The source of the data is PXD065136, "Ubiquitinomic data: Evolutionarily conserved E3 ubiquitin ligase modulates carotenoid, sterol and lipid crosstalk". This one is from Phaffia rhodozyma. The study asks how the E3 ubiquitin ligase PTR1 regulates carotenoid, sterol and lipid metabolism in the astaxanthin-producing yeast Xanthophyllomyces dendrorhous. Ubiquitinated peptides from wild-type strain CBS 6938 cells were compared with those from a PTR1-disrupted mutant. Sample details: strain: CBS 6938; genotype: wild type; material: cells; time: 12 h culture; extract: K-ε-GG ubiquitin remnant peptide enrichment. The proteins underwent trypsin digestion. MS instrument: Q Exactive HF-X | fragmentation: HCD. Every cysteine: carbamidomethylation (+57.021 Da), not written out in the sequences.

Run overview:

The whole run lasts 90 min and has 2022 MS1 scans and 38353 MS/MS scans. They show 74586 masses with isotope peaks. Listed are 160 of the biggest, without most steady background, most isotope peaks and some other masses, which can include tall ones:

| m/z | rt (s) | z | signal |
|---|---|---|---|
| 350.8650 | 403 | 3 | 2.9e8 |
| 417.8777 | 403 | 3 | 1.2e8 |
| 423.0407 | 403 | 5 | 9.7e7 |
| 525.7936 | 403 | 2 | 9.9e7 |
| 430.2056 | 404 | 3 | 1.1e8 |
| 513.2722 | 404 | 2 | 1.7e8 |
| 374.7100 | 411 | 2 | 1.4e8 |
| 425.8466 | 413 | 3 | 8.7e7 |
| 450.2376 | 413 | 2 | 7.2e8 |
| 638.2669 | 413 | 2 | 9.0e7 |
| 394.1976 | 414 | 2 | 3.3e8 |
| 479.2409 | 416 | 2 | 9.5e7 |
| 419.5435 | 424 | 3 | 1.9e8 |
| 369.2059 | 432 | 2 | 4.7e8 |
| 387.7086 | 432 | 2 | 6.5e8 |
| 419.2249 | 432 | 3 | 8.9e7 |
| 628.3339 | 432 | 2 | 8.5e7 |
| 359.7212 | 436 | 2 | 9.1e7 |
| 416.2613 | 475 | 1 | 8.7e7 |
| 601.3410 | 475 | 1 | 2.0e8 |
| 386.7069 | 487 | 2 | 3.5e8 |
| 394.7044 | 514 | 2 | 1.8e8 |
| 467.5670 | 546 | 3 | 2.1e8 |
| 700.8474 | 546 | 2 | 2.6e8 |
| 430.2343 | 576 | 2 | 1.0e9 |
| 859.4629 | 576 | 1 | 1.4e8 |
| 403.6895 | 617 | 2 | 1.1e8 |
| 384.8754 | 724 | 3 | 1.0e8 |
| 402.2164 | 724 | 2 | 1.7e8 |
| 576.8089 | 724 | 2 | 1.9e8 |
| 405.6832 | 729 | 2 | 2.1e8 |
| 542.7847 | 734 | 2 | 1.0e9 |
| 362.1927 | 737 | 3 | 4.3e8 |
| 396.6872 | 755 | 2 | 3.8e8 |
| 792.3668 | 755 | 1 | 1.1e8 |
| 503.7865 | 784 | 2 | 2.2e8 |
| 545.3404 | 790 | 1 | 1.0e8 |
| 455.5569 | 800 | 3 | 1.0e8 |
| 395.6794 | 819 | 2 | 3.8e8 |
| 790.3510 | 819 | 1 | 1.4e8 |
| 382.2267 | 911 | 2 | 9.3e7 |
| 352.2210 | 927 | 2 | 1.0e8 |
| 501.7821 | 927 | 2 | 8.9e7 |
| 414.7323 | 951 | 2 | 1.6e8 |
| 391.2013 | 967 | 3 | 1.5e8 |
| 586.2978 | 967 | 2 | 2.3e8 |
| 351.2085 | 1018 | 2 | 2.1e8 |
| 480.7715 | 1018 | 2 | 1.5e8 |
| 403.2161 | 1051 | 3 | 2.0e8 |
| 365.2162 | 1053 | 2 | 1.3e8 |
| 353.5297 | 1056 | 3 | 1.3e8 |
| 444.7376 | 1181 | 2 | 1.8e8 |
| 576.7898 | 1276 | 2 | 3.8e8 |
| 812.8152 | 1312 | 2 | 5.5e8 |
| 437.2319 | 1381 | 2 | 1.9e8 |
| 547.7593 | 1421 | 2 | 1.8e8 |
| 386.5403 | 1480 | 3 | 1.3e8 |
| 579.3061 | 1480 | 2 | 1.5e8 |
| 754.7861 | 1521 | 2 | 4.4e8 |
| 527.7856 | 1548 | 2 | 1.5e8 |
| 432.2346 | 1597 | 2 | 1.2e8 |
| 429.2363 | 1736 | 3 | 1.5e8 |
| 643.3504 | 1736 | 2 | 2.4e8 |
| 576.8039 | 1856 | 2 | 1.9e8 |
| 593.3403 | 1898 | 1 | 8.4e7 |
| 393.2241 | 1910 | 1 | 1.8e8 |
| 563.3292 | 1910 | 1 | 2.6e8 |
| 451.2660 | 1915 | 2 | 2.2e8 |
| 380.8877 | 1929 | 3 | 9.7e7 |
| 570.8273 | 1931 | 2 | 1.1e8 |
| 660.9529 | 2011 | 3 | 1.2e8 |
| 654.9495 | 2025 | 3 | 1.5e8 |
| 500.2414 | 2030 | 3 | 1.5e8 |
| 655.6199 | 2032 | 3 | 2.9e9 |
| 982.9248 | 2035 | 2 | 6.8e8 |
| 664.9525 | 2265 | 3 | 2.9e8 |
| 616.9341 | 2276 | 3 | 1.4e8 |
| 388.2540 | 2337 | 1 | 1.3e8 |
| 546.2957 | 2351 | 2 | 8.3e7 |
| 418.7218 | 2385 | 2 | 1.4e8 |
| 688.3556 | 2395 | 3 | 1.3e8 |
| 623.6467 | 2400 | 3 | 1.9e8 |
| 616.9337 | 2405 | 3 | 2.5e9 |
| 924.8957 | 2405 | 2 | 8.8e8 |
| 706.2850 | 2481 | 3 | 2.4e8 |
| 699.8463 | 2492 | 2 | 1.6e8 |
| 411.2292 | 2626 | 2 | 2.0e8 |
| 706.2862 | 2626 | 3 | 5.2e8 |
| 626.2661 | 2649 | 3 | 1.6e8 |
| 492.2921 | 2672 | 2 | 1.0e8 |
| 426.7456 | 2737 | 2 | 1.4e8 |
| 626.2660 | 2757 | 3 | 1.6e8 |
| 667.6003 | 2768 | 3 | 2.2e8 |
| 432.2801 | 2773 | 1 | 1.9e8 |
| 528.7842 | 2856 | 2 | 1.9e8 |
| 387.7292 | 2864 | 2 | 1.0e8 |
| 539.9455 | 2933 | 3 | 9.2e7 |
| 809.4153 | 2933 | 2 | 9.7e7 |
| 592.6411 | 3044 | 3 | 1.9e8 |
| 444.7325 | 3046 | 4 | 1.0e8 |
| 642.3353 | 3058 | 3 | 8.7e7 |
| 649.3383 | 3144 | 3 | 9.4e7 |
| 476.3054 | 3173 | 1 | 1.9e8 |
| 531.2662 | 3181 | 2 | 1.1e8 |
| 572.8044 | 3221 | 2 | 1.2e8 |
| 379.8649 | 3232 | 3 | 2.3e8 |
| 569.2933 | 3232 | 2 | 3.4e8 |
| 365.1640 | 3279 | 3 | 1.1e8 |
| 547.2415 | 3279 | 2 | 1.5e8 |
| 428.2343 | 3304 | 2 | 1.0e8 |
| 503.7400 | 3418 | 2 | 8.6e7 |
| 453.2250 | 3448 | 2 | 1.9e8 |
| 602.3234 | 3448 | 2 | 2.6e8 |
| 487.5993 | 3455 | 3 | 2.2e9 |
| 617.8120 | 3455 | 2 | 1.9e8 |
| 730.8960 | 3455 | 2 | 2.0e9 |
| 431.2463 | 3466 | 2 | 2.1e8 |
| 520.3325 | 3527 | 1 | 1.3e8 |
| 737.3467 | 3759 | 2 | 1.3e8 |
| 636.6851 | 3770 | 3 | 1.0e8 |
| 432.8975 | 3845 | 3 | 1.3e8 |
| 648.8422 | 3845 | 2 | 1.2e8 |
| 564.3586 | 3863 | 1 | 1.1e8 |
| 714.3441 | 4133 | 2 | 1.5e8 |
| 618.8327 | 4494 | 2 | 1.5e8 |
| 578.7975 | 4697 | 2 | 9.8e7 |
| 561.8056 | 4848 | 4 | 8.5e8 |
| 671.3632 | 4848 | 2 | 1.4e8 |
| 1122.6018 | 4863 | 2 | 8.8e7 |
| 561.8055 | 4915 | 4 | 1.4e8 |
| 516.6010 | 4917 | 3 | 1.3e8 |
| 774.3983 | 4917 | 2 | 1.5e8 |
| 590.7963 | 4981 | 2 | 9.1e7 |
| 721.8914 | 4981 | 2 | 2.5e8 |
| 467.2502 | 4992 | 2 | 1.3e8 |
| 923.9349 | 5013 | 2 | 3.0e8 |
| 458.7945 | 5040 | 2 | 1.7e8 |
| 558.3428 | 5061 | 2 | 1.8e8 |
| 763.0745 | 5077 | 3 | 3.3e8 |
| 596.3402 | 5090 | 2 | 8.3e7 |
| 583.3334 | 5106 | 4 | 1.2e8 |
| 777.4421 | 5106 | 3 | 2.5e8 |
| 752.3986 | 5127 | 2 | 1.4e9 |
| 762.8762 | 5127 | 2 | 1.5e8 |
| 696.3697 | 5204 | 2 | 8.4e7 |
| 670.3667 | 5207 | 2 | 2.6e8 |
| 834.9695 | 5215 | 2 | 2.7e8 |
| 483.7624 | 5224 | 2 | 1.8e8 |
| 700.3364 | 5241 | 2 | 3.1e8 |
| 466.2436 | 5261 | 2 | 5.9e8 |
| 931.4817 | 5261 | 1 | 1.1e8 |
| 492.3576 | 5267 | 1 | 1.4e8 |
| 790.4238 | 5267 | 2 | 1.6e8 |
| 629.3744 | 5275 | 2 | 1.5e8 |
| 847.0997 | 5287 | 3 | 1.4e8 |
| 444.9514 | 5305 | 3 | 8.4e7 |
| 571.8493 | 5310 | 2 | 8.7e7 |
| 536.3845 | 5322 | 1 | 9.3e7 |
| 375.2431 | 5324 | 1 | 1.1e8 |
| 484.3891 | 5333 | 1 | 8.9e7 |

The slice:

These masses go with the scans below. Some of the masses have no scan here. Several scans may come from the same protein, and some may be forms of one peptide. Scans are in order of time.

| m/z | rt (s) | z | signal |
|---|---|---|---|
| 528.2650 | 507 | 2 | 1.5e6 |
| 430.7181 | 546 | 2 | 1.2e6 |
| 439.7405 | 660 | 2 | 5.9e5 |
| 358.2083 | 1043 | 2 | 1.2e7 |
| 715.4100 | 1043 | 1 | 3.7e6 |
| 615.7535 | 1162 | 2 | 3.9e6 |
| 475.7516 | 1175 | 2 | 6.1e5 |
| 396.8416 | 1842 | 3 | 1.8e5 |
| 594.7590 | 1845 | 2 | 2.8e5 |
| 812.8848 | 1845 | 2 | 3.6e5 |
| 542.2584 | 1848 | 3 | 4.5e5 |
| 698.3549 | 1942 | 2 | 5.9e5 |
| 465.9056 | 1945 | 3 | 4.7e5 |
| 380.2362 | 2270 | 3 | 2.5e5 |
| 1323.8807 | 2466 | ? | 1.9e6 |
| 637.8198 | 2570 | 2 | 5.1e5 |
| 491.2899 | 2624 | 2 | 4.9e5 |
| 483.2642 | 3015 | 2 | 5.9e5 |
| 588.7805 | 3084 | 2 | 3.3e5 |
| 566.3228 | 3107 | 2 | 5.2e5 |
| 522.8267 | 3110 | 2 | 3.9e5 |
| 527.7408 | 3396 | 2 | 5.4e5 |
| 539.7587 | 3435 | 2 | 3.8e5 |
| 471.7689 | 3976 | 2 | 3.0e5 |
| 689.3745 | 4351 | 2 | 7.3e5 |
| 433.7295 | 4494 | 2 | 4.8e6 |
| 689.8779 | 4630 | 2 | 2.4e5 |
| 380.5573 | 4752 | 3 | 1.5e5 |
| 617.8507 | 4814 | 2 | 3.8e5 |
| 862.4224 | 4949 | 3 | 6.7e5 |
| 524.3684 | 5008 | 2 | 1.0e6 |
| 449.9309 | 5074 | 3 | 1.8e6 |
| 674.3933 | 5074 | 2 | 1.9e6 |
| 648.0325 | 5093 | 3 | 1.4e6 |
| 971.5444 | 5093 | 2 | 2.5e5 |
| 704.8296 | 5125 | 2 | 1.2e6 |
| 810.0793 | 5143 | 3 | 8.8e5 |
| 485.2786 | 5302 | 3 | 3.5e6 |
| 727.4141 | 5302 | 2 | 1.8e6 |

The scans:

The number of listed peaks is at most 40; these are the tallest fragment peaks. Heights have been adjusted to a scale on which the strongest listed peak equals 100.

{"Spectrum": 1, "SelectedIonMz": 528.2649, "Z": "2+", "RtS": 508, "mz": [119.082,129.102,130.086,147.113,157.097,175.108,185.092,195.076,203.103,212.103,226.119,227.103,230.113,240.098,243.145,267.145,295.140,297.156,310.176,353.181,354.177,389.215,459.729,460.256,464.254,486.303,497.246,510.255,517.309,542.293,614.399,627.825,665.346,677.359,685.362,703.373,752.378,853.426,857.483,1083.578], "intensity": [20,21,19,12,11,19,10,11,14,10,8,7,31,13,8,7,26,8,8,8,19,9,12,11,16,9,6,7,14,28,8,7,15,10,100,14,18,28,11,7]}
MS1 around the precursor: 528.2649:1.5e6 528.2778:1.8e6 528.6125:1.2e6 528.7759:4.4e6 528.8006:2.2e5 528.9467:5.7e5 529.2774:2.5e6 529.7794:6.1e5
Top candidate: TTTSGSSSLSK
Estimated confidence: 0.90
Peak assignments:
| m/z | ion |
|---|---|
| 129.10 | y1-H2O |
| 130.09 | y1-NH3 |
| 147.11 | y1 |
| 175.11 | a2 |
| 185.09 | b2-H2O |
| 203.10 | b2 |
| 665.35 | y7 |
| 752.38 | y8 |
| 853.43 | y9 |
Apparently also in the isolation window: TQVGNPEGADKPNKK/3 at m/z 528.28, with b2 230.11, y4 486.30, y5 614.40, y8 857.48, y10 1083.58

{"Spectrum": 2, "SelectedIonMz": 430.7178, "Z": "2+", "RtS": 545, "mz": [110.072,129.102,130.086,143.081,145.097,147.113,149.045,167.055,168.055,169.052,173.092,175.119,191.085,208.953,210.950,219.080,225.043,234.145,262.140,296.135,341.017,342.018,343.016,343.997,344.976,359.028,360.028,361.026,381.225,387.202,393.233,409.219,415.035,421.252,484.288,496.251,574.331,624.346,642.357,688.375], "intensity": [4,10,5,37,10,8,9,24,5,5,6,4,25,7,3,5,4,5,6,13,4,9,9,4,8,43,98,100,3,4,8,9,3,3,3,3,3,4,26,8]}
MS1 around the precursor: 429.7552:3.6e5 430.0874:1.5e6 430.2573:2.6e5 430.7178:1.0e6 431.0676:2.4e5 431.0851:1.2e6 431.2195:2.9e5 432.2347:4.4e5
Top candidate: SMGTHISK
Estimated confidence: 0.99
Peak assignments:
| m/z | ion |
|---|---|
| 110.07 | Imm-H |
| 129.10 | y1-H2O |
| 130.09 | y1-NH3 |
| 147.11 | y1 |
| 191.09 | a2 |
| 219.08 | b2 |
| 234.15 | y2 |
| 387.20 | y7++ |
| 484.29 | y4 |
| 624.35 | y6-H2O |
| 642.36 | y6 |

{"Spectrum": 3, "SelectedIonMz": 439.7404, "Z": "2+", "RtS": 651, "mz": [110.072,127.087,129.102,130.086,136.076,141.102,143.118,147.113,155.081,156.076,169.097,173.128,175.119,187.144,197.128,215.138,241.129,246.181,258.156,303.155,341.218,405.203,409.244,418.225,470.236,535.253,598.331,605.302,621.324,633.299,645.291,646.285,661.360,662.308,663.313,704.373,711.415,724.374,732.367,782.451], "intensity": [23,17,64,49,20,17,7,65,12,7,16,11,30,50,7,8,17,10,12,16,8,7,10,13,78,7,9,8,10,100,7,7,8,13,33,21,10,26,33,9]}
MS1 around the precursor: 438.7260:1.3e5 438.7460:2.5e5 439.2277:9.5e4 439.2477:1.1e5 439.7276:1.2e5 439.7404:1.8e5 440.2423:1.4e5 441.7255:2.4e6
Top candidate: TRPDYVK
Estimated confidence: 0.95
Peak assignments:
| m/z | ion |
|---|---|
| 129.10 | y1-H2O |
| 130.09 | y1-NH3 |
| 136.08 | Imm-Y |
| 147.11 | y1 |
| 241.13 | b2-NH3 |
| 246.18 | y2 |
| 258.16 | b2 |
| 409.24 | y3 |
| 470.24 | b4 |
| 605.30 | a5 |
| 621.32 | y5 |
| 633.30 | b5 |
| 704.37 | a6 |
| 732.37 | b6 |

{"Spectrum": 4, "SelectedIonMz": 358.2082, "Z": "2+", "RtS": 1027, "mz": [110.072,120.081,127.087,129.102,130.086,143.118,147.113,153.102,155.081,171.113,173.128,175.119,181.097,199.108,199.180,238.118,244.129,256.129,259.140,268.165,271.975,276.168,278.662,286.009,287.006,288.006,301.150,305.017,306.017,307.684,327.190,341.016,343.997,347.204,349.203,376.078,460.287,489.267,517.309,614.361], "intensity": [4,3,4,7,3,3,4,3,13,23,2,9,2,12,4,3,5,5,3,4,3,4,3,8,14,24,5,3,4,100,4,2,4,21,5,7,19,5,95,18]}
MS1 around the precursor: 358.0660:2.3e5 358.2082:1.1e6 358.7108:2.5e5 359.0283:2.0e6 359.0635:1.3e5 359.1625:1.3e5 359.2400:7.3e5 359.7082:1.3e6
Top candidate: TPGLATR
Estimated confidence: 0.99
Peak assignments:
| m/z | ion |
|---|---|
| 127.09 | internal PG-CO |
| 155.08 | internal PG |
| 171.11 | a2 |
| 175.12 | y1 |
| 181.10 | b2-H2O |
| 199.11 | b2 |
| 238.12 | b3-H2O |
| 256.13 | b3 |
| 259.14 | y2-NH3 |
| 268.17 | internal PGL |
| 276.17 | y2 |
| 307.68 | y6++ |
| 347.20 | y3 |
| 349.20 | p-H2O++ |
| 460.29 | y4 |
| 517.31 | y5 |
| 614.36 | y6 |

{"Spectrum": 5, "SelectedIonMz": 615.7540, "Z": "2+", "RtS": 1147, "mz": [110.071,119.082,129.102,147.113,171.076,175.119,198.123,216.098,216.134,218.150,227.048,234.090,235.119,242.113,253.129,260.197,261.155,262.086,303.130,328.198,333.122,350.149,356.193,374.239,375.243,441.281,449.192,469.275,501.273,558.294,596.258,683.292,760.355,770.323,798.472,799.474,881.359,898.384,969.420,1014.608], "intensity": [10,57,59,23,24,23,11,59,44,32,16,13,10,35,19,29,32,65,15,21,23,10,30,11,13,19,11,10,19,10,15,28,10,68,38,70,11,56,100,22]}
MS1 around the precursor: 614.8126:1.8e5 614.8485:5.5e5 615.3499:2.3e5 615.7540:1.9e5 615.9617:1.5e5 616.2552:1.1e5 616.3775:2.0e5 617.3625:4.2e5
Top candidate: TCAQSSFCNR
Estimated confidence: 0.99
Peak assignments:
| m/z | ion |
|---|---|
| 175.12 | y1 |
| 234.09 | a2 |
| 262.09 | b2 |
| 303.13 | internal QSS |
| 333.12 | b3 |
| 449.19 | y3 |
| 596.26 | y4 |
| 683.29 | y5 |
| 770.32 | y6 |
| 881.36 | y7-NH3 |
| 898.38 | y7 |
| 969.42 | y8 |

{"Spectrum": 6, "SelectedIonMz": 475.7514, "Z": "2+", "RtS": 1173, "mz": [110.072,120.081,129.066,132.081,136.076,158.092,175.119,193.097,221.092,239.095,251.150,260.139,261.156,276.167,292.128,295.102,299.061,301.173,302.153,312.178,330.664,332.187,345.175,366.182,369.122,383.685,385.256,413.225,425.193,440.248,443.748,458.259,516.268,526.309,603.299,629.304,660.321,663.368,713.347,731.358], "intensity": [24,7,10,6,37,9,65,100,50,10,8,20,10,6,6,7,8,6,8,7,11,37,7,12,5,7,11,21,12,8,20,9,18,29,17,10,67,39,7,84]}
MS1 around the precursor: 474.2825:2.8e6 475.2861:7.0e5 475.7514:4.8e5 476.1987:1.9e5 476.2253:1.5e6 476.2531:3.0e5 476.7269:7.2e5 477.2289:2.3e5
Top candidate: TWHLHTR
Estimated confidence: 0.99
Peak assignments:
| m/z | ion |
|---|---|
| 110.07 | Imm-H |
| 158.09 | y1-NH3 |
| 175.12 | y1 |
| 260.14 | a2 |
| 276.17 | y2 |
| 332.19 | y5++ |
| 413.23 | y3 |
| 425.19 | b3 |
| 526.31 | y4 |
| 663.37 | y5 |

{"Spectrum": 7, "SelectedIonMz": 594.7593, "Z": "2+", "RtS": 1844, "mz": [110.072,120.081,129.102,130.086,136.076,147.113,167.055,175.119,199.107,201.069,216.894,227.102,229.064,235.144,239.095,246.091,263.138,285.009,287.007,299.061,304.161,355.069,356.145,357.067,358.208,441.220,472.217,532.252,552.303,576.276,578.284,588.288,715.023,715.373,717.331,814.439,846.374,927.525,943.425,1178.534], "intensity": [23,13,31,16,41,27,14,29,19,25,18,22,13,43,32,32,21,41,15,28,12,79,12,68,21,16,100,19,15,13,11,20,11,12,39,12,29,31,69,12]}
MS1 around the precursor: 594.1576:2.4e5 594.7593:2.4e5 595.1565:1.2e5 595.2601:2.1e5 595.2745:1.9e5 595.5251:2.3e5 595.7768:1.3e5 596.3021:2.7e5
Top candidate: MNPEEFHER
Estimated confidence: 0.99
Peak assignments:
| m/z | ion |
|---|---|
| 110.07 | Imm-H |
| 120.08 | Imm-F |
| 175.12 | y1 |
| 229.06 | b2-NH3 |
| 246.09 | b2 |
| 304.16 | y2 |
| 356.15 | internal PEE |
| 441.22 | y3 |
| 472.22 | y7++ |
| 588.29 | y4 |
| 717.33 | y5 |
| 846.37 | y6 |
| 943.43 | y7 |

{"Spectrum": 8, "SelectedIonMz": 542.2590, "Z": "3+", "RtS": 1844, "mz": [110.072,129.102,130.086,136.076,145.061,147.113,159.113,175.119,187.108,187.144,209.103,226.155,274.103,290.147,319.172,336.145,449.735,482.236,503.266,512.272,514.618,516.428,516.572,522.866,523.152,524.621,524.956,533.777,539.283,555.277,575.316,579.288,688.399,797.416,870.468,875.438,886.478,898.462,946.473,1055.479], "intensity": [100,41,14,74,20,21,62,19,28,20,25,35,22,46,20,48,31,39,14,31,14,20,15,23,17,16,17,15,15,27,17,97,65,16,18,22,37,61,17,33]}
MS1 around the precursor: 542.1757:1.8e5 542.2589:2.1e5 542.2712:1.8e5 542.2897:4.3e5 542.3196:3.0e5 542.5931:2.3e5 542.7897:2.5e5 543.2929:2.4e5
Top candidate: SGEAPKPESYPYGSR
Estimated confidence: 0.99
Peak assignments:
| m/z | ion |
|---|---|
| 136.08 | Imm-Y |
| 145.06 | b2 |
| 175.12 | y1 |
| 274.10 | b3 |
| 290.15 | y5++ |
| 319.17 | y3 |
| 482.24 | y4 |
| 539.28 | internal PKPES |
| 579.29 | y5 |
| 1055.48 | y9 |

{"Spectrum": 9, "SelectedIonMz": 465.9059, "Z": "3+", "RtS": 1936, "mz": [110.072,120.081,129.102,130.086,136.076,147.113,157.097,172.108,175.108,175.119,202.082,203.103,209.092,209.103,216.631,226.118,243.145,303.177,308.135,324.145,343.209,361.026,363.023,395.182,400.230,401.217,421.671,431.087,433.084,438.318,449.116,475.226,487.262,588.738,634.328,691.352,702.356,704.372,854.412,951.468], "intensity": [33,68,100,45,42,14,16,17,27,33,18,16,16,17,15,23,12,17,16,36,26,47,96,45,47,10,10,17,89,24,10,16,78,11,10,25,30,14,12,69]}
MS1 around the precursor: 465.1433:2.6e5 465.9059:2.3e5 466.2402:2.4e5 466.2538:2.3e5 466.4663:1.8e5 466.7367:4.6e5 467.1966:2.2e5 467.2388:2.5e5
Top candidate: TTNKPYGFSGPAR
Estimated confidence: 0.99
Peak assignments:
| m/z | ion |
|---|---|
| 120.08 | Imm-F |
| 136.08 | Imm-Y |
| 172.11 | y3++ |
| 175.11 | a2 |
| 175.12 | y1 |
| 203.10 | b2 |
| 226.12 | internal GPA |
| 343.21 | y3 |
| 400.23 | y4 |
| 487.26 | y5 |
| 634.33 | y6 |
| 691.35 | y7 |
| 854.41 | y8 |
| 951.47 | y9 |

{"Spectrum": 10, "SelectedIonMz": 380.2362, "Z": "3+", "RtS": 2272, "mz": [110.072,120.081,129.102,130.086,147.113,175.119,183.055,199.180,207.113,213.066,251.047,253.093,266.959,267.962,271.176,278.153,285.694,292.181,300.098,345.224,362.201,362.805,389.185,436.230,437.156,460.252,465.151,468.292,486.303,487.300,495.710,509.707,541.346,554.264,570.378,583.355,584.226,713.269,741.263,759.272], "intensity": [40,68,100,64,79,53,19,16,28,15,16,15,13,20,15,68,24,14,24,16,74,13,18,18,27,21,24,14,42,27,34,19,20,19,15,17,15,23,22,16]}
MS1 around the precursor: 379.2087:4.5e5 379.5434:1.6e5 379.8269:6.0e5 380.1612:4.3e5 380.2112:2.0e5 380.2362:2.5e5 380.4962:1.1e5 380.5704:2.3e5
Top candidate: LLK[GG]SPPTIR
Estimated confidence: 0.70
Runners-up: something else - 0.30
Peak assignments:
| m/z | ion |
|---|---|
| 175.12 | y1 |
| 199.18 | a2 |
| 271.18 | y2-NH3 |
| 292.18 | y5++ |
| 468.29 | y4-H2O |
| 486.30 | y4 |
| 583.36 | y5 |

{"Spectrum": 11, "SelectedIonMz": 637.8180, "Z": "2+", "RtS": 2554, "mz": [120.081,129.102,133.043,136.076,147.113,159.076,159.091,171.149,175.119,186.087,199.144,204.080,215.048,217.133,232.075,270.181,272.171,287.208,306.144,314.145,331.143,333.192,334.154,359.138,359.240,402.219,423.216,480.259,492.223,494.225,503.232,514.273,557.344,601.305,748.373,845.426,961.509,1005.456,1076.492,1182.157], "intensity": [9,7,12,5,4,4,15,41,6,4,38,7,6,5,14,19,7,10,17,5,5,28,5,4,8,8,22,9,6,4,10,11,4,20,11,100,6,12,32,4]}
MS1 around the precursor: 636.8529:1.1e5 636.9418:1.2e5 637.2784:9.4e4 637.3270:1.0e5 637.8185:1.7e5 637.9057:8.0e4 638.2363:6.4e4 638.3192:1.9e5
Top candidate: VVACPFSGGQPR
Estimated confidence: 0.99
Peak assignments:
| m/z | ion |
|---|---|
| 120.08 | Imm-F |
| 133.04 | Imm-C(cam) |
| 171.15 | a2 |
| 175.12 | y1 |
| 186.09 | internal GQ |
| 199.14 | b2 |
| 204.08 | internal AC-CO |
| 232.08 | internal AC |
| 270.18 | b3 |
| 272.17 | y2 |
| 331.14 | internal VAC |
| 423.22 | y8++ |
| 494.23 | y9-H2O++ |
| 503.23 | y9++ |
| 514.27 | y5 |
| 601.31 | y6 |
| 748.37 | y7 |
| 845.43 | y8 |
| 1005.46 | y9 |
| 1076.49 | y10 |

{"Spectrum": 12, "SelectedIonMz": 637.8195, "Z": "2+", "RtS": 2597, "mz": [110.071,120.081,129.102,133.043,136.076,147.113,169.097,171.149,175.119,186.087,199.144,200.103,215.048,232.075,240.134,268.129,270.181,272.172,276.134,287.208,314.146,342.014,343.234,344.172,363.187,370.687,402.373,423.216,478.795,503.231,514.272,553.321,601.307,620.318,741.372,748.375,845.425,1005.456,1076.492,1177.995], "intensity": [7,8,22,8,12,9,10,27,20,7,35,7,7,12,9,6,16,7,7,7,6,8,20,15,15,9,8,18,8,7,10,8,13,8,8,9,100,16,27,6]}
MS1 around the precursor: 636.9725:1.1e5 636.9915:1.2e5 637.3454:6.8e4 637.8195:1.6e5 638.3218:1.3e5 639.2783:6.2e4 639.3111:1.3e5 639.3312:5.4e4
Same precursor as scan 11. Shared peaks include that scan's y5, y6, y7, y8, y8++, y9, y9++ and y10.
Top candidate: VVACPFSGGQPR
Estimated confidence: 0.99
Peak assignments:
| m/z | ion |
|---|---|
| 120.08 | Imm-F |
| 133.04 | Imm-C(cam) |
| 171.15 | a2 |
| 175.12 | y1 |
| 186.09 | internal GQ |
| 199.14 | b2 |
| 232.08 | internal AC |
| 270.18 | b3 |
| 272.17 | y2 |
| 423.22 | y8++ |
| 503.23 | y9++ |
| 514.27 | y5 |
| 601.31 | y6 |
| 748.38 | y7 |
| 845.43 | y8 |
| 1005.46 | y9 |
| 1076.49 | y10 |

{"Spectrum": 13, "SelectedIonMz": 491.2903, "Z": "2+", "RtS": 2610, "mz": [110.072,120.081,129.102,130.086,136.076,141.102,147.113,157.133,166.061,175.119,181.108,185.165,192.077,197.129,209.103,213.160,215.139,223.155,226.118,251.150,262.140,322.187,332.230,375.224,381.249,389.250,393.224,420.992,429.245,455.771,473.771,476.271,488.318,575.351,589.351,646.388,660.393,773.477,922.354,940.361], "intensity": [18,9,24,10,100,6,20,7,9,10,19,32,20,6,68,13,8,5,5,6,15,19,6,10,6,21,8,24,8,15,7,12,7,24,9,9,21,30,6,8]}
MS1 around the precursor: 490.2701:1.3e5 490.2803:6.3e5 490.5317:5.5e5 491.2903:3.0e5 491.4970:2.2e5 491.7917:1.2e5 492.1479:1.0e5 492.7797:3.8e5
Top candidate: AHLALTLDK
Estimated confidence: 0.99
Peak assignments:
| m/z | ion |
|---|---|
| 110.07 | Imm-H |
| 129.10 | y1-H2O |
| 130.09 | y1-NH3 |
| 147.11 | y1 |
| 181.11 | a2 |
| 197.13 | internal LT-H2O |
| 209.10 | b2 |
| 215.14 | internal LT |
| 223.16 | internal HL-CO |
| 251.15 | internal HL |
| 262.14 | y2 |
| 322.19 | b3 |
| 375.22 | y3 |
| 393.22 | b4 |
| 455.77 | y8++ |
| 476.27 | y4 |
| 589.35 | y5 |
| 660.39 | y6 |
| 773.48 | y7 |

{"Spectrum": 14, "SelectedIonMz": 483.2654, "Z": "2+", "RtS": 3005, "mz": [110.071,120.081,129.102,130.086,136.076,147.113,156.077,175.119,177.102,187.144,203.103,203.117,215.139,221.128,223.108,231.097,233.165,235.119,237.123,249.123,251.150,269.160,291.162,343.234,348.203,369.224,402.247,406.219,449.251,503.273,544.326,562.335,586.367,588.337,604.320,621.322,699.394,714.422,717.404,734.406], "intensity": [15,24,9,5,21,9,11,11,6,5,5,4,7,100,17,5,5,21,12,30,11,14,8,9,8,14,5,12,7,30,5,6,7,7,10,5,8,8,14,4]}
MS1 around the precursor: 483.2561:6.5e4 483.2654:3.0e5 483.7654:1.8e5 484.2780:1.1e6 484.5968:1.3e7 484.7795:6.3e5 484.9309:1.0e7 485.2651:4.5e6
Top candidate: TFLTPHLH
Estimated confidence: 0.99
Peak assignments:
| m/z | ion |
|---|---|
| 110.07 | Imm-H |
| 120.08 | Imm-F |
| 156.08 | y1 |
| 187.14 | internal LT-CO |
| 215.14 | internal LT |
| 221.13 | a2 |
| 235.12 | internal PH |
| 249.12 | b2 |
| 251.15 | y2-H2O |
| 269.16 | y2 |
| 348.20 | internal PHL |
| 406.22 | y3 |
| 449.25 | internal LTPH |
| 503.27 | y4 |
| 604.32 | y5 |
| 699.39 | y6-H2O |
| 717.40 | y6 |

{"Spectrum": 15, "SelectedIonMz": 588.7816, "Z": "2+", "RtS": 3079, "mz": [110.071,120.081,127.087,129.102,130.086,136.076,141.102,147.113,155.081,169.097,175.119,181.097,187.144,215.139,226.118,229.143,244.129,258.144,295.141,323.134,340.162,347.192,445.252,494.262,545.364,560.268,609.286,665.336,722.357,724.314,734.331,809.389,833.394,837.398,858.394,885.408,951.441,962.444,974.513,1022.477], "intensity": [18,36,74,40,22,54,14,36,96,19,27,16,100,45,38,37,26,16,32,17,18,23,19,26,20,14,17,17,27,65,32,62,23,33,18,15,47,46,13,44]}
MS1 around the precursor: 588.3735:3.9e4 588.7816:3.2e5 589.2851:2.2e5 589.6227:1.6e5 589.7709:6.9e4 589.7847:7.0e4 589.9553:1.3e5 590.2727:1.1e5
Top candidate: GPANIDDFAEK
Estimated confidence: 0.99
Peak assignments:
| m/z | ion |
|---|---|
| 120.08 | Imm-F |
| 127.09 | a2 |
| 129.10 | y1-H2O |
| 130.09 | y1-NH3 |
| 141.10 | internal PA-CO |
| 147.11 | y1 |
| 155.08 | b2 |
| 169.10 | internal PA |
| 226.12 | b3 |
| 258.14 | y2-H2O |
| 323.13 | b4-NH3 |
| 340.16 | b4 |
| 347.19 | y3 |
| 494.26 | y4 |
| 560.27 | y10++ |
| 609.29 | y5 |
| 724.31 | y6 |
| 837.40 | y7 |
| 951.44 | y8 |
| 1022.48 | y9 |

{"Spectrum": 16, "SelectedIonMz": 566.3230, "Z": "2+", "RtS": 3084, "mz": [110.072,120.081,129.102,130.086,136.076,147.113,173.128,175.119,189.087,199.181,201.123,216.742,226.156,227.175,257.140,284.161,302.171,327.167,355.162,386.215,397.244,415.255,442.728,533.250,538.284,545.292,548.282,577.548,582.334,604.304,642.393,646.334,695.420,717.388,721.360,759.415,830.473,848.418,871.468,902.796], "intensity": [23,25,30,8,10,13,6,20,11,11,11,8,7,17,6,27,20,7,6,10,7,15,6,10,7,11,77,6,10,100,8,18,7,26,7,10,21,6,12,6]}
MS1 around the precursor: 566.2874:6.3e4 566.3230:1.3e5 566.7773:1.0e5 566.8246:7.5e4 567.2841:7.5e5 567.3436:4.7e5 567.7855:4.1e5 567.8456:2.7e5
Top candidate: TSILLPASSSR
Estimated confidence: 0.99
Peak assignments:
| m/z | ion |
|---|---|
| 175.12 | y1 |
| 189.09 | b2 |
| 284.16 | b3-H2O |
| 302.17 | b3 |
| 397.24 | b4-H2O |
| 415.26 | b4 |
| 604.30 | y6 |
| 717.39 | y7 |
| 830.47 | y8 |

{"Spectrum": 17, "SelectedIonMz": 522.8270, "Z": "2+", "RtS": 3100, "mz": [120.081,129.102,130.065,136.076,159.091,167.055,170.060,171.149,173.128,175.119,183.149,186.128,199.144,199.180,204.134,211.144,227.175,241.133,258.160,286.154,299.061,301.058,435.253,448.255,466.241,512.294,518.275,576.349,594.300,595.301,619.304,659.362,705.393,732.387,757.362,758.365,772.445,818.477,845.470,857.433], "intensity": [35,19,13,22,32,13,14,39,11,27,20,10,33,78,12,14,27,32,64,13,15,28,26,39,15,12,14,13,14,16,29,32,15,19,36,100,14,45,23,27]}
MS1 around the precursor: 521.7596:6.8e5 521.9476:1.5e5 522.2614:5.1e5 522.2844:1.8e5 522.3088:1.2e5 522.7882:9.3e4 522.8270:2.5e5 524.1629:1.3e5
Top candidate: IIIEKPFGK
Estimated confidence: 0.99
Peak assignments:
| m/z | ion |
|---|---|
| 120.08 | Imm-F |
| 129.10 | y1-H2O |
| 199.18 | a2 |
| 204.13 | y2 |
| 227.18 | b2 |
| 448.26 | y4 |
| 576.35 | y5 |
| 705.39 | y6 |
| 818.48 | y7 |

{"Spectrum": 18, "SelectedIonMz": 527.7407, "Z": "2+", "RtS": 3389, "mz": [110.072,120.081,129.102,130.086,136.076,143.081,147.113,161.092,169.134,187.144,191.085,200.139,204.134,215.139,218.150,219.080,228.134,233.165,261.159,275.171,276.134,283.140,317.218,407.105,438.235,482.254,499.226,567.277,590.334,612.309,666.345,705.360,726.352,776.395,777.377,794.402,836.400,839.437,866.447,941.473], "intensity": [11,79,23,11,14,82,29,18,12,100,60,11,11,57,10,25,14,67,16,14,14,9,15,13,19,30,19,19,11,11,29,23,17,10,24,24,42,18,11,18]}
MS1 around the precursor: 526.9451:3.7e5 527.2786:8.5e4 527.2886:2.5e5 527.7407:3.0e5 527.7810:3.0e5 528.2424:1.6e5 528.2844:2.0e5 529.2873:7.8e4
Top candidate: SMMDCIVAK
Estimated confidence: 0.99
Peak assignments:
| m/z | ion |
|---|---|
| 129.10 | y1-H2O |
| 130.09 | y1-NH3 |
| 147.11 | y1 |
| 191.09 | a2 |
| 200.14 | y2-H2O |
| 218.15 | y2 |
| 219.08 | b2 |
| 317.22 | y3 |
| 407.11 | internal MDC |
| 590.33 | y5 |
| 705.36 | y6 |
| 836.40 | y7 |
Apparently also in the isolation window: IFQVEYAGK/2 at m/z 527.78, with y2 204.13, b2 261.16, y3 275.17, y4 438.24, y5 567.28, y6 666.35, y7 794.40, y8 941.47

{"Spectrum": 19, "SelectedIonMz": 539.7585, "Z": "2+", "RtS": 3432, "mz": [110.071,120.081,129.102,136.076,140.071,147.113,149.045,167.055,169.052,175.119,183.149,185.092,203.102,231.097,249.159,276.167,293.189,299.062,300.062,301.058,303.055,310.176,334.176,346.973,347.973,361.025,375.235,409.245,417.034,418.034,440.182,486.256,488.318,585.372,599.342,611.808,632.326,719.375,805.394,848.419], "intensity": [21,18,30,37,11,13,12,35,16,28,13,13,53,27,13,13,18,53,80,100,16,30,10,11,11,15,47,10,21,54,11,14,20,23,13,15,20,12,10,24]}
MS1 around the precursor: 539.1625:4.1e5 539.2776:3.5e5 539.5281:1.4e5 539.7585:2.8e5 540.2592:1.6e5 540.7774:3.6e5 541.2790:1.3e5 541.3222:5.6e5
Top candidate: TEEFYVYK
Estimated confidence: 0.99
Peak assignments:
| m/z | ion |
|---|---|
| 120.08 | Imm-F |
| 129.10 | y1-H2O |
| 136.08 | Imm-Y |
| 147.11 | y1 |
| 203.10 | a2 |
| 231.10 | b2 |
| 310.18 | y2 |
| 409.25 | y3 |
| 440.18 | internal EFY |
| 719.38 | y5 |
| 848.42 | y6 |

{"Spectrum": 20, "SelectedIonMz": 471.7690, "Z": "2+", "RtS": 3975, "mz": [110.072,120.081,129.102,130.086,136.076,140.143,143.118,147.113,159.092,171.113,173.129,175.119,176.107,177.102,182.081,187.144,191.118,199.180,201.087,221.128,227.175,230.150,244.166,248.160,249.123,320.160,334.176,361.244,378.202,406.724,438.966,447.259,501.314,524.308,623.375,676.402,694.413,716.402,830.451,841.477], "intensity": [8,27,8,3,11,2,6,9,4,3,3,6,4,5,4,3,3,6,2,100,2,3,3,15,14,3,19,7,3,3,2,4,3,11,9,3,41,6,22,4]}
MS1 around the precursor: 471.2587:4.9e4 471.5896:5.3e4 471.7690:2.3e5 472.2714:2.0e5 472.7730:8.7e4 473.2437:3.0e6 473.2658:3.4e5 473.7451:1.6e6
Top candidate: TFAVYLTK
Estimated confidence: 0.99
Peak assignments:
| m/z | ion |
|---|---|
| 120.08 | Imm-F |
| 129.10 | y1-H2O |
| 130.09 | y1-NH3 |
| 136.08 | Imm-Y |
| 143.12 | internal AV-CO |
| 147.11 | y1 |
| 171.11 | internal AV |
| 221.13 | a2 |
| 230.15 | y2-H2O |
| 248.16 | y2 |
| 249.12 | b2 |
| 320.16 | b3 |
| 334.18 | internal AVY |
| 361.24 | y3 |
| 378.20 | internal YLT |
| 447.26 | internal AVYL |
| 524.31 | y4 |
| 623.38 | y5 |
| 676.40 | y6-H2O |
| 694.41 | y6 |
| 841.48 | y7 |

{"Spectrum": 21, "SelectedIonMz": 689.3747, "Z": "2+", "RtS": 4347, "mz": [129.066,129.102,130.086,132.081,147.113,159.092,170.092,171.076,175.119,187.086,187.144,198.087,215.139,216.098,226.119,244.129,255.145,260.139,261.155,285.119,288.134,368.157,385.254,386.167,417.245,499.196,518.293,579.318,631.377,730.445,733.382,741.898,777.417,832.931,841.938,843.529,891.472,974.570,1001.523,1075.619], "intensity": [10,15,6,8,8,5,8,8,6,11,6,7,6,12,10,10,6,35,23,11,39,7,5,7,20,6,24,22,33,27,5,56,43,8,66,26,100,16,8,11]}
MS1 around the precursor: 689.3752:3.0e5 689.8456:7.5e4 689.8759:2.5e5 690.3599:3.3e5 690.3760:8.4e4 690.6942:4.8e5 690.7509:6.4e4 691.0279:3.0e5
Top candidate: GGTSTMLVLTGVNK
Estimated confidence: 0.99
Peak assignments:
| m/z | ion |
|---|---|
| 129.10 | y1-H2O |
| 130.09 | y1-NH3 |
| 147.11 | y1 |
| 198.09 | b3-H2O |
| 216.10 | b3 |
| 244.13 | y2-NH3 |
| 261.16 | y2 |
| 285.12 | b4-H2O |
| 386.17 | b5-H2O |
| 417.25 | y4 |
| 518.29 | y5 |
| 631.38 | y6 |
| 730.45 | y7 |
| 843.53 | y8 |
| 974.57 | y9 |
| 1075.62 | y10 |

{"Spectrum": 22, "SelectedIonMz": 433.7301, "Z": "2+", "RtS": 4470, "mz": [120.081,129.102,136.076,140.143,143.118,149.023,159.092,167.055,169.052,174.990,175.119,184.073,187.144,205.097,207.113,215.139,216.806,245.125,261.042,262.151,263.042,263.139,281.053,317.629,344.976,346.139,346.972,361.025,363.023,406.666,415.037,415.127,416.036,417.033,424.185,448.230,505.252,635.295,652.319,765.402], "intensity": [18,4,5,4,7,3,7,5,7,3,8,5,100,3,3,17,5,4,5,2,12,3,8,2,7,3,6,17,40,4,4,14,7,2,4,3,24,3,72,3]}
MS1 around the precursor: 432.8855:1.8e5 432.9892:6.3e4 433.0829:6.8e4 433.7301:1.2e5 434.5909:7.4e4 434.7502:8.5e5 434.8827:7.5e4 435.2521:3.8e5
Top candidate: no reliable match

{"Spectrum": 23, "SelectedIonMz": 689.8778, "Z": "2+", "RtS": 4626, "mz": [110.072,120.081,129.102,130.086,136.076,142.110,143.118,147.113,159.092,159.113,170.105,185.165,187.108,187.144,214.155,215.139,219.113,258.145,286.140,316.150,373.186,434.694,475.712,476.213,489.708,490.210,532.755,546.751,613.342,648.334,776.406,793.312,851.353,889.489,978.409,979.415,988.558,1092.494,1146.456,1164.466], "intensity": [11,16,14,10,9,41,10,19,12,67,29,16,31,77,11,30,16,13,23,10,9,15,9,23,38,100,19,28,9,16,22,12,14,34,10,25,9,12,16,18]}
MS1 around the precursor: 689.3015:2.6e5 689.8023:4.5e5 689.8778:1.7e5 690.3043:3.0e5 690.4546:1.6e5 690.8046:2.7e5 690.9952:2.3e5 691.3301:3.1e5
Top candidate: FAATVLYINNPR
Estimated confidence: 0.90
Peak assignments:
| m/z | ion |
|---|---|
| 120.08 | Imm-F |
| 136.08 | Imm-Y |
| 219.11 | b2 |
| 373.19 | b4-H2O |
| 613.34 | y5 |
| 776.41 | y6 |
| 889.49 | y7 |
| 988.56 | y8 |

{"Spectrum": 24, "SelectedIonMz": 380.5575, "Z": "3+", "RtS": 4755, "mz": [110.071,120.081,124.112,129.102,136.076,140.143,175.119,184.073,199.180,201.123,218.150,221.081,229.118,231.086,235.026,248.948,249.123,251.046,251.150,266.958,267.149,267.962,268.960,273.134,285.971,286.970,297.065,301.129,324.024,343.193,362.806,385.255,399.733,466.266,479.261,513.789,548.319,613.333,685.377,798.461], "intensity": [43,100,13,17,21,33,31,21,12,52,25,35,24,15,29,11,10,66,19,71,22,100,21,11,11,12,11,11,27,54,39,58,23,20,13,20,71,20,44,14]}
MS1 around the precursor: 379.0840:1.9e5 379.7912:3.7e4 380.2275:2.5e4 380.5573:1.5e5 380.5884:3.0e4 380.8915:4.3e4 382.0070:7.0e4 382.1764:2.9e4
Top candidate: LDILHYPLR
Estimated confidence: 0.99
Peak assignments:
| m/z | ion |
|---|---|
| 110.07 | Imm-H |
| 136.08 | Imm-Y |
| 175.12 | y1 |
| 201.12 | a2 |
| 229.12 | b2 |
| 343.19 | y5++ |
| 385.26 | y3 |
| 399.73 | y6++ |
| 479.26 | internal DILH |
| 513.79 | y8++ |
| 548.32 | y4 |
| 685.38 | y5 |
| 798.46 | y6 |

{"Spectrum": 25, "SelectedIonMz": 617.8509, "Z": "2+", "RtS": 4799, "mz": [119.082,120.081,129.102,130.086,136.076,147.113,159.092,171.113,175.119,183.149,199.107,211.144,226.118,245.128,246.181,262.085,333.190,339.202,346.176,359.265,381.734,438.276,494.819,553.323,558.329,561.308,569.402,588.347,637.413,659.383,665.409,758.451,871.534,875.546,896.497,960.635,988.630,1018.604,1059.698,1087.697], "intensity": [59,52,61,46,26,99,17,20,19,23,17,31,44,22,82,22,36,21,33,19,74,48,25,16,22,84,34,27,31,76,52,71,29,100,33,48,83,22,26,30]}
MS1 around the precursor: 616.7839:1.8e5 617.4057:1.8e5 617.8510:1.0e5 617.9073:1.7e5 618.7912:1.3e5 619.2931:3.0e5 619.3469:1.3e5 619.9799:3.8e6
Top candidate: IPQLEALHWK
Estimated confidence: 0.99
Peak assignments:
| m/z | ion |
|---|---|
| 129.10 | y1-H2O |
| 130.09 | y1-NH3 |
| 147.11 | y1 |
| 159.09 | Imm-W |
| 183.15 | a2 |
| 211.14 | b2 |
| 333.19 | y2 |
| 339.20 | b3 |
| 561.31 | y9++ |
| 896.50 | y7 |

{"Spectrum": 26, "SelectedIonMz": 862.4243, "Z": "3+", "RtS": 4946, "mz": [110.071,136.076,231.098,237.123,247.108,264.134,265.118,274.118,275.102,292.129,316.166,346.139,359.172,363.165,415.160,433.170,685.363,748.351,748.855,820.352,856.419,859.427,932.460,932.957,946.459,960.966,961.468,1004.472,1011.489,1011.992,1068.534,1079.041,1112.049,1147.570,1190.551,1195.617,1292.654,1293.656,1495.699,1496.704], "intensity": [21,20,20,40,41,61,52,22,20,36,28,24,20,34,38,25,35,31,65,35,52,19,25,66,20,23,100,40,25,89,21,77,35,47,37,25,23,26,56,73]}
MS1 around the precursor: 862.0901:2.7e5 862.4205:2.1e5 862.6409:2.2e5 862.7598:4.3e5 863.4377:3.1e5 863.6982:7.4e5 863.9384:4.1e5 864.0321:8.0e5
Top candidate: QYASLTGPSALPAHWALGYHQCR as its M+1 isotope
Estimated confidence: 0.90
Peak assignments:
| m/z | ion |
|---|---|
| 110.07 | Imm-H |
| 136.08 | Imm-Y |
| 264.13 | a2 |
| 274.12 | b2-H2O |
| 275.10 | b2-NH3 |
| 292.13 | b2 |
| 346.14 | b3-NH3 |
| 363.17 | b3 |
| 433.17 | b4-NH3 |
| 748.35 | y12++ |
| 748.86 | y12++ 13C |
| 820.35 | y6 |
| 856.42 | p-NH3+++ |
| 932.46 | y16++ |
| 932.96 | y16++ 13C |
| 960.97 | y17++ |
| 961.47 | y17++ 13C |
| 1004.47 | y8 |
| 1011.49 | y18++ |
| 1011.99 | y18++ 13C |
| 1190.55 | y9 |
| 1495.70 | y12 |
| 1496.70 | y12 13C |

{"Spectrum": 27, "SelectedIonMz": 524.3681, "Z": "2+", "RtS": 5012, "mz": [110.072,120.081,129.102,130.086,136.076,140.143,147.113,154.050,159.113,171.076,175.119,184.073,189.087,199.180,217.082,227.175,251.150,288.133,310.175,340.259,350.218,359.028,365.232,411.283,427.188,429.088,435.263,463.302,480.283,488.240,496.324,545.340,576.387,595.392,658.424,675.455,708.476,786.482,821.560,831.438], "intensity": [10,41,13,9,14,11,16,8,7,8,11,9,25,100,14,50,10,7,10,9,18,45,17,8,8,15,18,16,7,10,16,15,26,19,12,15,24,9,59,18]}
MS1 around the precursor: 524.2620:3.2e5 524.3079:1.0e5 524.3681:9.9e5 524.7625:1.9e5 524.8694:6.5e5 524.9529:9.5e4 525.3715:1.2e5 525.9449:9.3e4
Top candidate: LILLVHLVK
Estimated confidence: 0.99
Peak assignments:
| m/z | ion |
|---|---|
| 110.07 | Imm-H |
| 129.10 | y1-H2O |
| 130.09 | y1-NH3 |
| 147.11 | y1 |
| 199.18 | a2 |
| 227.18 | b2 |
| 251.15 | internal HL |
| 340.26 | b3 |
| 350.22 | internal LVH |
| 411.28 | y7++ |
| 463.30 | internal LLVH |
| 496.32 | y4 |
| 595.39 | y5 |
| 708.48 | y6 |
| 821.56 | y7 |

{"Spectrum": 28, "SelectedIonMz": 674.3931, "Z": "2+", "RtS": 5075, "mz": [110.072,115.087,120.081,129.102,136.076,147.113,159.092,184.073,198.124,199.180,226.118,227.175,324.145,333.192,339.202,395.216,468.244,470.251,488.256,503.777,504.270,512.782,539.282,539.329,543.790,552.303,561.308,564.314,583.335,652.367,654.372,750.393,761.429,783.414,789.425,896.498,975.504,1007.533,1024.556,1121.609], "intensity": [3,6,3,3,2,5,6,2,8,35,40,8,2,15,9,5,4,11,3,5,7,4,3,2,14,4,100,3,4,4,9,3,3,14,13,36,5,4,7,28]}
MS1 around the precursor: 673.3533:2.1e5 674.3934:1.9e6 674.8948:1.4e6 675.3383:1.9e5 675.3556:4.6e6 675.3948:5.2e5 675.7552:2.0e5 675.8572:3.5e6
Against scan 25, this peptide measures about 113.08 Da heavier. Shared peaks include scan 25's y1, y2, y7 and y9++.
Top candidate: LIPQLEALHWK
Estimated confidence: 0.99
Peak assignments:
| m/z | ion |
|---|---|
| 110.07 | Imm-H |
| 129.10 | y1-H2O |
| 147.11 | y1 |
| 159.09 | Imm-W |
| 198.12 | internal PQ-CO |
| 199.18 | a2 |
| 226.12 | internal PQ |
| 227.18 | b2 |
| 324.15 | internal HW |
| 333.19 | y2 |
| 339.20 | internal IPQ |
| 468.24 | internal PQLE |
| 470.25 | y3 |
| 503.78 | y8-H2O++ |
| 504.27 | y8-NH3++ |
| 512.78 | y8++ |
| 539.28 | internal PQLEA |
| 552.30 | y9-H2O++ |
| 561.31 | y9++ |
| 583.34 | y4 |
| 652.37 | internal PQLEAL |
| 654.37 | y5 |
| 783.41 | y6 |
| 896.50 | y7 |
| 1007.53 | y8-NH3 |
| 1024.56 | y8 |
| 1121.61 | y9 |

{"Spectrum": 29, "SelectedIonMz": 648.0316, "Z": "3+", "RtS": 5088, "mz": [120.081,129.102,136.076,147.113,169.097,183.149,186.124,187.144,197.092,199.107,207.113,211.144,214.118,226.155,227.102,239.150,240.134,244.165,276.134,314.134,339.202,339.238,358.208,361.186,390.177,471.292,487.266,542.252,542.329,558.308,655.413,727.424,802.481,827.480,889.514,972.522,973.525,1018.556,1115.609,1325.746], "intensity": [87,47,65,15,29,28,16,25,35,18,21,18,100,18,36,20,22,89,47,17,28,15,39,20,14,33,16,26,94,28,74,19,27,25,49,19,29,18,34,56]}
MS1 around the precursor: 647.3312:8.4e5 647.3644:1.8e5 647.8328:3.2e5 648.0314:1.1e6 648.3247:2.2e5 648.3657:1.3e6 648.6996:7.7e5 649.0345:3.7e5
Top candidate: VNFQKPLPESFLALNPK
Estimated confidence: 0.99
Peak assignments:
| m/z | ion |
|---|---|
| 120.08 | Imm-F |
| 129.10 | y1-H2O |
| 147.11 | y1 |
| 183.15 | internal PL-CO |
| 186.12 | a2 |
| 197.09 | b2-NH3 |
| 199.11 | internal PE-CO |
| 211.14 | internal PL |
| 214.12 | b2 |
| 226.16 | y2-H2O |
| 227.10 | internal PE |
| 244.17 | y2 |
| 276.13 | internal FQ |
| 314.13 | internal PES |
| 339.24 | internal KPL |
| 358.21 | y3 |
| 361.19 | b3 |
| 390.18 | internal NFQ |
| 471.29 | y4 |
| 542.33 | y5 |
| 558.31 | y10++ |
| 655.41 | y6 |
| 727.42 | y13++ |
| 802.48 | y7 |
| 827.48 | b7 |
| 889.51 | y8 |
| 1018.56 | y9 |
| 1115.61 | y10 |
| 1325.75 | y12 |

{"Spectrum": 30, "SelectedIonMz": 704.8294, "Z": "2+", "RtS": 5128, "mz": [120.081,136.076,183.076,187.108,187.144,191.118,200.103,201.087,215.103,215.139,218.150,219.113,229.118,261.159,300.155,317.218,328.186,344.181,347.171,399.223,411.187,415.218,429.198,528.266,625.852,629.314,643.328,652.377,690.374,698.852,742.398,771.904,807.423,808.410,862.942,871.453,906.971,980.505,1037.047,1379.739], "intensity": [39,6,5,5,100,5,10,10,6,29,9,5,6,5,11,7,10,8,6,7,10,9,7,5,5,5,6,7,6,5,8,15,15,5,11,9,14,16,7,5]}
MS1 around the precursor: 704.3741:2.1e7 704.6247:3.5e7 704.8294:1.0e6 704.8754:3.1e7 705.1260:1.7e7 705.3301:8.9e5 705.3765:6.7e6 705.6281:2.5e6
Top candidate: FGNVFFDSSFNK
Estimated confidence: 0.60
Runners-up: something else - 0.40
Peak assignments:
| m/z | ion |
|---|---|
| 120.08 | Imm-F |
| 261.16 | y2 |

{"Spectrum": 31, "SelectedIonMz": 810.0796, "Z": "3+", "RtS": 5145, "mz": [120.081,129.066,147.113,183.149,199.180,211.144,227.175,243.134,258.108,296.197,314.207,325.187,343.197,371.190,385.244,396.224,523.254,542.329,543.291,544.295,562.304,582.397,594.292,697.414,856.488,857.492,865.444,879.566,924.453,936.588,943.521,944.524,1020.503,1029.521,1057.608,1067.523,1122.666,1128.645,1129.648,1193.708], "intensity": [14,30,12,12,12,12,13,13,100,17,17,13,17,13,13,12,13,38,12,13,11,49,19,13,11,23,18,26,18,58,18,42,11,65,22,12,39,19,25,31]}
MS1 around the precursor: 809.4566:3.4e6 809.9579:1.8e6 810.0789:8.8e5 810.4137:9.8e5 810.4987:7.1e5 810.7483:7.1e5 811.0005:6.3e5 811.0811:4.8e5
Top candidate: AGELPLTLGGDHSLAMGTIAGTMSK
Estimated confidence: 0.90
Peak assignments:
| m/z | ion |
|---|---|
| 129.07 | b2 |
| 147.11 | y1 |
| 258.11 | b3 |
| 343.20 | a4 |
| 371.19 | b4 |
| 385.24 | internal LTLG |
| 523.25 | y5 |
| 594.29 | y6 |
| 865.44 | y9 |
| 924.45 | y19++ |
| 1029.52 | y21++ |
| 1067.52 | y11 |

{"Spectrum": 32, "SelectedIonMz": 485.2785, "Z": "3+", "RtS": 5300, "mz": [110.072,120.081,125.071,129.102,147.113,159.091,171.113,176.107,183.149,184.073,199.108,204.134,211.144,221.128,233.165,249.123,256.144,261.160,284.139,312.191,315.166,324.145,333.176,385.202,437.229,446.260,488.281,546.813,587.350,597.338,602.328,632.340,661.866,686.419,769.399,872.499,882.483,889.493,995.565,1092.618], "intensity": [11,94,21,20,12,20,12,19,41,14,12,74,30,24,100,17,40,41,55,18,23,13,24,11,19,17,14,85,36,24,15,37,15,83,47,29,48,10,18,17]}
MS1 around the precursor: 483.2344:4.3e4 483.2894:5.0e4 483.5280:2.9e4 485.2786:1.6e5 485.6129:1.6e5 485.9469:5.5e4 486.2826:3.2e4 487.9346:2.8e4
Top candidate: IFTPILHWIEGK
Estimated confidence: 0.99
Peak assignments:
| m/z | ion |
|---|---|
| 110.07 | Imm-H |
| 120.08 | Imm-F |
| 129.10 | y1-H2O |
| 147.11 | y1 |
| 159.09 | Imm-W |
| 171.11 | internal TP-CO |
| 183.15 | internal PI-CO |
| 199.11 | internal TP |
| 204.13 | y2 |
| 211.14 | internal PI |
| 221.13 | internal FT-CO |
| 233.17 | a2 |
| 249.12 | internal FT |
| 261.16 | b2 |
| 312.19 | internal TPI |
| 315.17 | y3-H2O |
| 324.15 | internal HW |
| 333.18 | y3 |
| 385.20 | y6++ |
| 437.23 | internal LHW |
| 446.26 | y4 |
| 546.81 | y9++ |
| 597.34 | y10++ |
| 632.34 | y5 |
| 661.87 | y11-H2O++ |
| 769.40 | y6 |
| 882.48 | y7 |
| 995.57 | y8 |
| 1092.62 | y9 |

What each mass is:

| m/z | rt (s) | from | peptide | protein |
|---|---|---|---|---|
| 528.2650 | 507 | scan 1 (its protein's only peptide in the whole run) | TTTSGSSSLSK | Polysaccharide lyase 14 domain-containing protein (A0A0F7SL94) (rests on one peptide) |
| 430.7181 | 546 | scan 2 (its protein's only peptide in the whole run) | SMGTHISK | Predicted GTPase-activating protein (A0A0F7SN05) (rests on one peptide) |
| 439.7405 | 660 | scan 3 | TRPDYVK | Condensin complex subunit 2 (A0A0F7SK16) |
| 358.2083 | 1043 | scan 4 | TPGLATR | Glucose-6-phosphate 1-dehydrogenase (A0A0F7SRZ7) |
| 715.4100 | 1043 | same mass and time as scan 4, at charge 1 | TPGLATR | Glucose-6-phosphate 1-dehydrogenase (A0A0F7SRZ7) |
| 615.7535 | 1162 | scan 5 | TCAQSSFCNR | Glucosidase II subunit alpha (A0A0F7SV14) |
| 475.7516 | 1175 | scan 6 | TWHLHTR | 3'-5' exonuclease (A0A0F7SSY4) |
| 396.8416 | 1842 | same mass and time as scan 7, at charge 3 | MNPEEFHER | Glucose-6-phosphate 1-dehydrogenase (A0A0F7SRZ7) |
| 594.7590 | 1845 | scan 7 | MNPEEFHER | Glucose-6-phosphate 1-dehydrogenase (A0A0F7SRZ7) |
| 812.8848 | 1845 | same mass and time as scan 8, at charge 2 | SGEAPKPESYPYGSR | Glucose-6-phosphate 1-dehydrogenase (A0A0F7SRZ7) |
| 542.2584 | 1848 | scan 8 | SGEAPKPESYPYGSR | Glucose-6-phosphate 1-dehydrogenase (A0A0F7SRZ7) |
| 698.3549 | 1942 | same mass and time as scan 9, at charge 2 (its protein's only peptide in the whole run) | TTNKPYGFSGPAR | Ca2 /H antiporter VCX1 and related proteins (A0A0F7SFE1) (rests on one peptide) |
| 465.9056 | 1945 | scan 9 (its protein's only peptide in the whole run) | TTNKPYGFSGPAR | Ca2 /H antiporter VCX1 and related proteins (A0A0F7SFE1) (rests on one peptide) |
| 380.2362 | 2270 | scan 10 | LLK[GG]SPPTIR (uncertain) | Arginase (A0A0F7SQM5), if the peptide is right |
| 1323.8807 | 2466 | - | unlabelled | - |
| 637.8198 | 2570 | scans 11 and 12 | VVACPFSGGQPR | Arginase (A0A0F7SQM5) |
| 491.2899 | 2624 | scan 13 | AHLALTLDK | 4-nitrophenylphosphatase (A0A0F7SQB8) |
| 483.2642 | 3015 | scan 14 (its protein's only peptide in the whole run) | TFLTPHLH | Uncharacterized protein family UPF0405 (A0A0F7SLJ0) (rests on one peptide) |
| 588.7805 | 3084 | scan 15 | GPANIDDFAEK | Glucose-6-phosphate 1-dehydrogenase (A0A0F7SRZ7) |
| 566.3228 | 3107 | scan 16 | TSILLPASSSR | Condensin complex subunit 2 (A0A0F7SK16) |
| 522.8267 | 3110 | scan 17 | IIIEKPFGK | Glucose-6-phosphate 1-dehydrogenase (A0A0F7SRZ7) |
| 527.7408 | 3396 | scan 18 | SMMDCIVAK | 4-nitrophenylphosphatase (A0A0F7SQB8) |
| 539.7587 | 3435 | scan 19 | TEEFYVYK | Glucosidase II subunit alpha (A0A0F7SV14) |
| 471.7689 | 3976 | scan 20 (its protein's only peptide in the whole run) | TFAVYLTK | Uncharacterized protein (A0A0F7SF16) (rests on one peptide) |
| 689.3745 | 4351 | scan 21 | GGTSTMLVLTGVNK | 4-nitrophenylphosphatase (A0A0F7SQB8) |
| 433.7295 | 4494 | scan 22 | unlabelled | - |
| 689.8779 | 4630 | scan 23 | FAATVLYINNPR | Glucose-6-phosphate 1-dehydrogenase (A0A0F7SRZ7) |
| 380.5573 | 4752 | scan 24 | LDILHYPLR | Glucosidase II subunit alpha (A0A0F7SV14) |
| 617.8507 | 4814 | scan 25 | IPQLEALHWK | Arginase (A0A0F7SQM5) |
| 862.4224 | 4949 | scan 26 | QYASLTGPSALPAHWALGYHQCR as its M+1 isotope | Glucosidase II subunit alpha (A0A0F7SV14) |
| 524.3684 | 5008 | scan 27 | LILLVHLVK | 3'-5' exonuclease (A0A0F7SSY4) |
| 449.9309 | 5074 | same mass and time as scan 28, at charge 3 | LIPQLEALHWK | Arginase (A0A0F7SQM5) |
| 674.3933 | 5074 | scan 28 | LIPQLEALHWK | Arginase (A0A0F7SQM5) |
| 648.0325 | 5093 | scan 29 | VNFQKPLPESFLALNPK | Arginase (A0A0F7SQM5) |
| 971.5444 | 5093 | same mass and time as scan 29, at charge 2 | VNFQKPLPESFLALNPK | Arginase (A0A0F7SQM5) |
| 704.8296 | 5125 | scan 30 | FGNVFFDSSFNK (uncertain) | Glucose-6-phosphate 1-dehydrogenase (A0A0F7SRZ7), if the peptide is right |
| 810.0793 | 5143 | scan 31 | AGELPLTLGGDHSLAMGTIAGTMSK | Arginase (A0A0F7SQM5) |
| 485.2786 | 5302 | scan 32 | IFTPILHWIEGK | Glucose-6-phosphate 1-dehydrogenase (A0A0F7SRZ7) |
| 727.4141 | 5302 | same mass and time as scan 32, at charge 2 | IFTPILHWIEGK | Glucose-6-phosphate 1-dehydrogenase (A0A0F7SRZ7) |

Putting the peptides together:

- Scans 3 and 16: 2 peptides of Condensin complex subunit 2 (A0A0F7SK16, Phaffia rhodozyma). These scans cover residues 597-607 and 780-786 of its 952 residues.
- Scans 4, 7, 8, 15, 17, 23 and 32: 7 peptides of Glucose-6-phosphate 1-dehydrogenase (A0A0F7SRZ7, Phaffia rhodozyma). These scans cover residues 1-9, 102-110, 267-278, 337-343 and 393-430 of its 439 residues. Scan 30 may belong here too.
- Scans 5, 19, 24 and 26: 4 peptides of Glucosidase II subunit alpha (A0A0F7SV14, Phaffia rhodozyma). These scans cover residues 30-39, 157-165, 381-403 and 479-486 of its 985 residues.
- Scans 6 and 27: 2 peptides of 3'-5' exonuclease (A0A0F7SSY4, Phaffia rhodozyma). These scans cover residues 180-188 and 311-317 of its 656 residues.
- Scans 11, 12, 25, 28, 29 and 31: 5 peptides of Arginase (A0A0F7SQM5, Phaffia rhodozyma). These scans cover residues 29-40, 55-82 and 113-137 of its 330 residues. Scan 10 may belong here too.
- Scans 13, 18 and 21: 3 peptides of 4-nitrophenylphosphatase (A0A0F7SQB8, Phaffia rhodozyma). These scans cover residues 170-178, 225-233 and 258-271 of its 298 residues.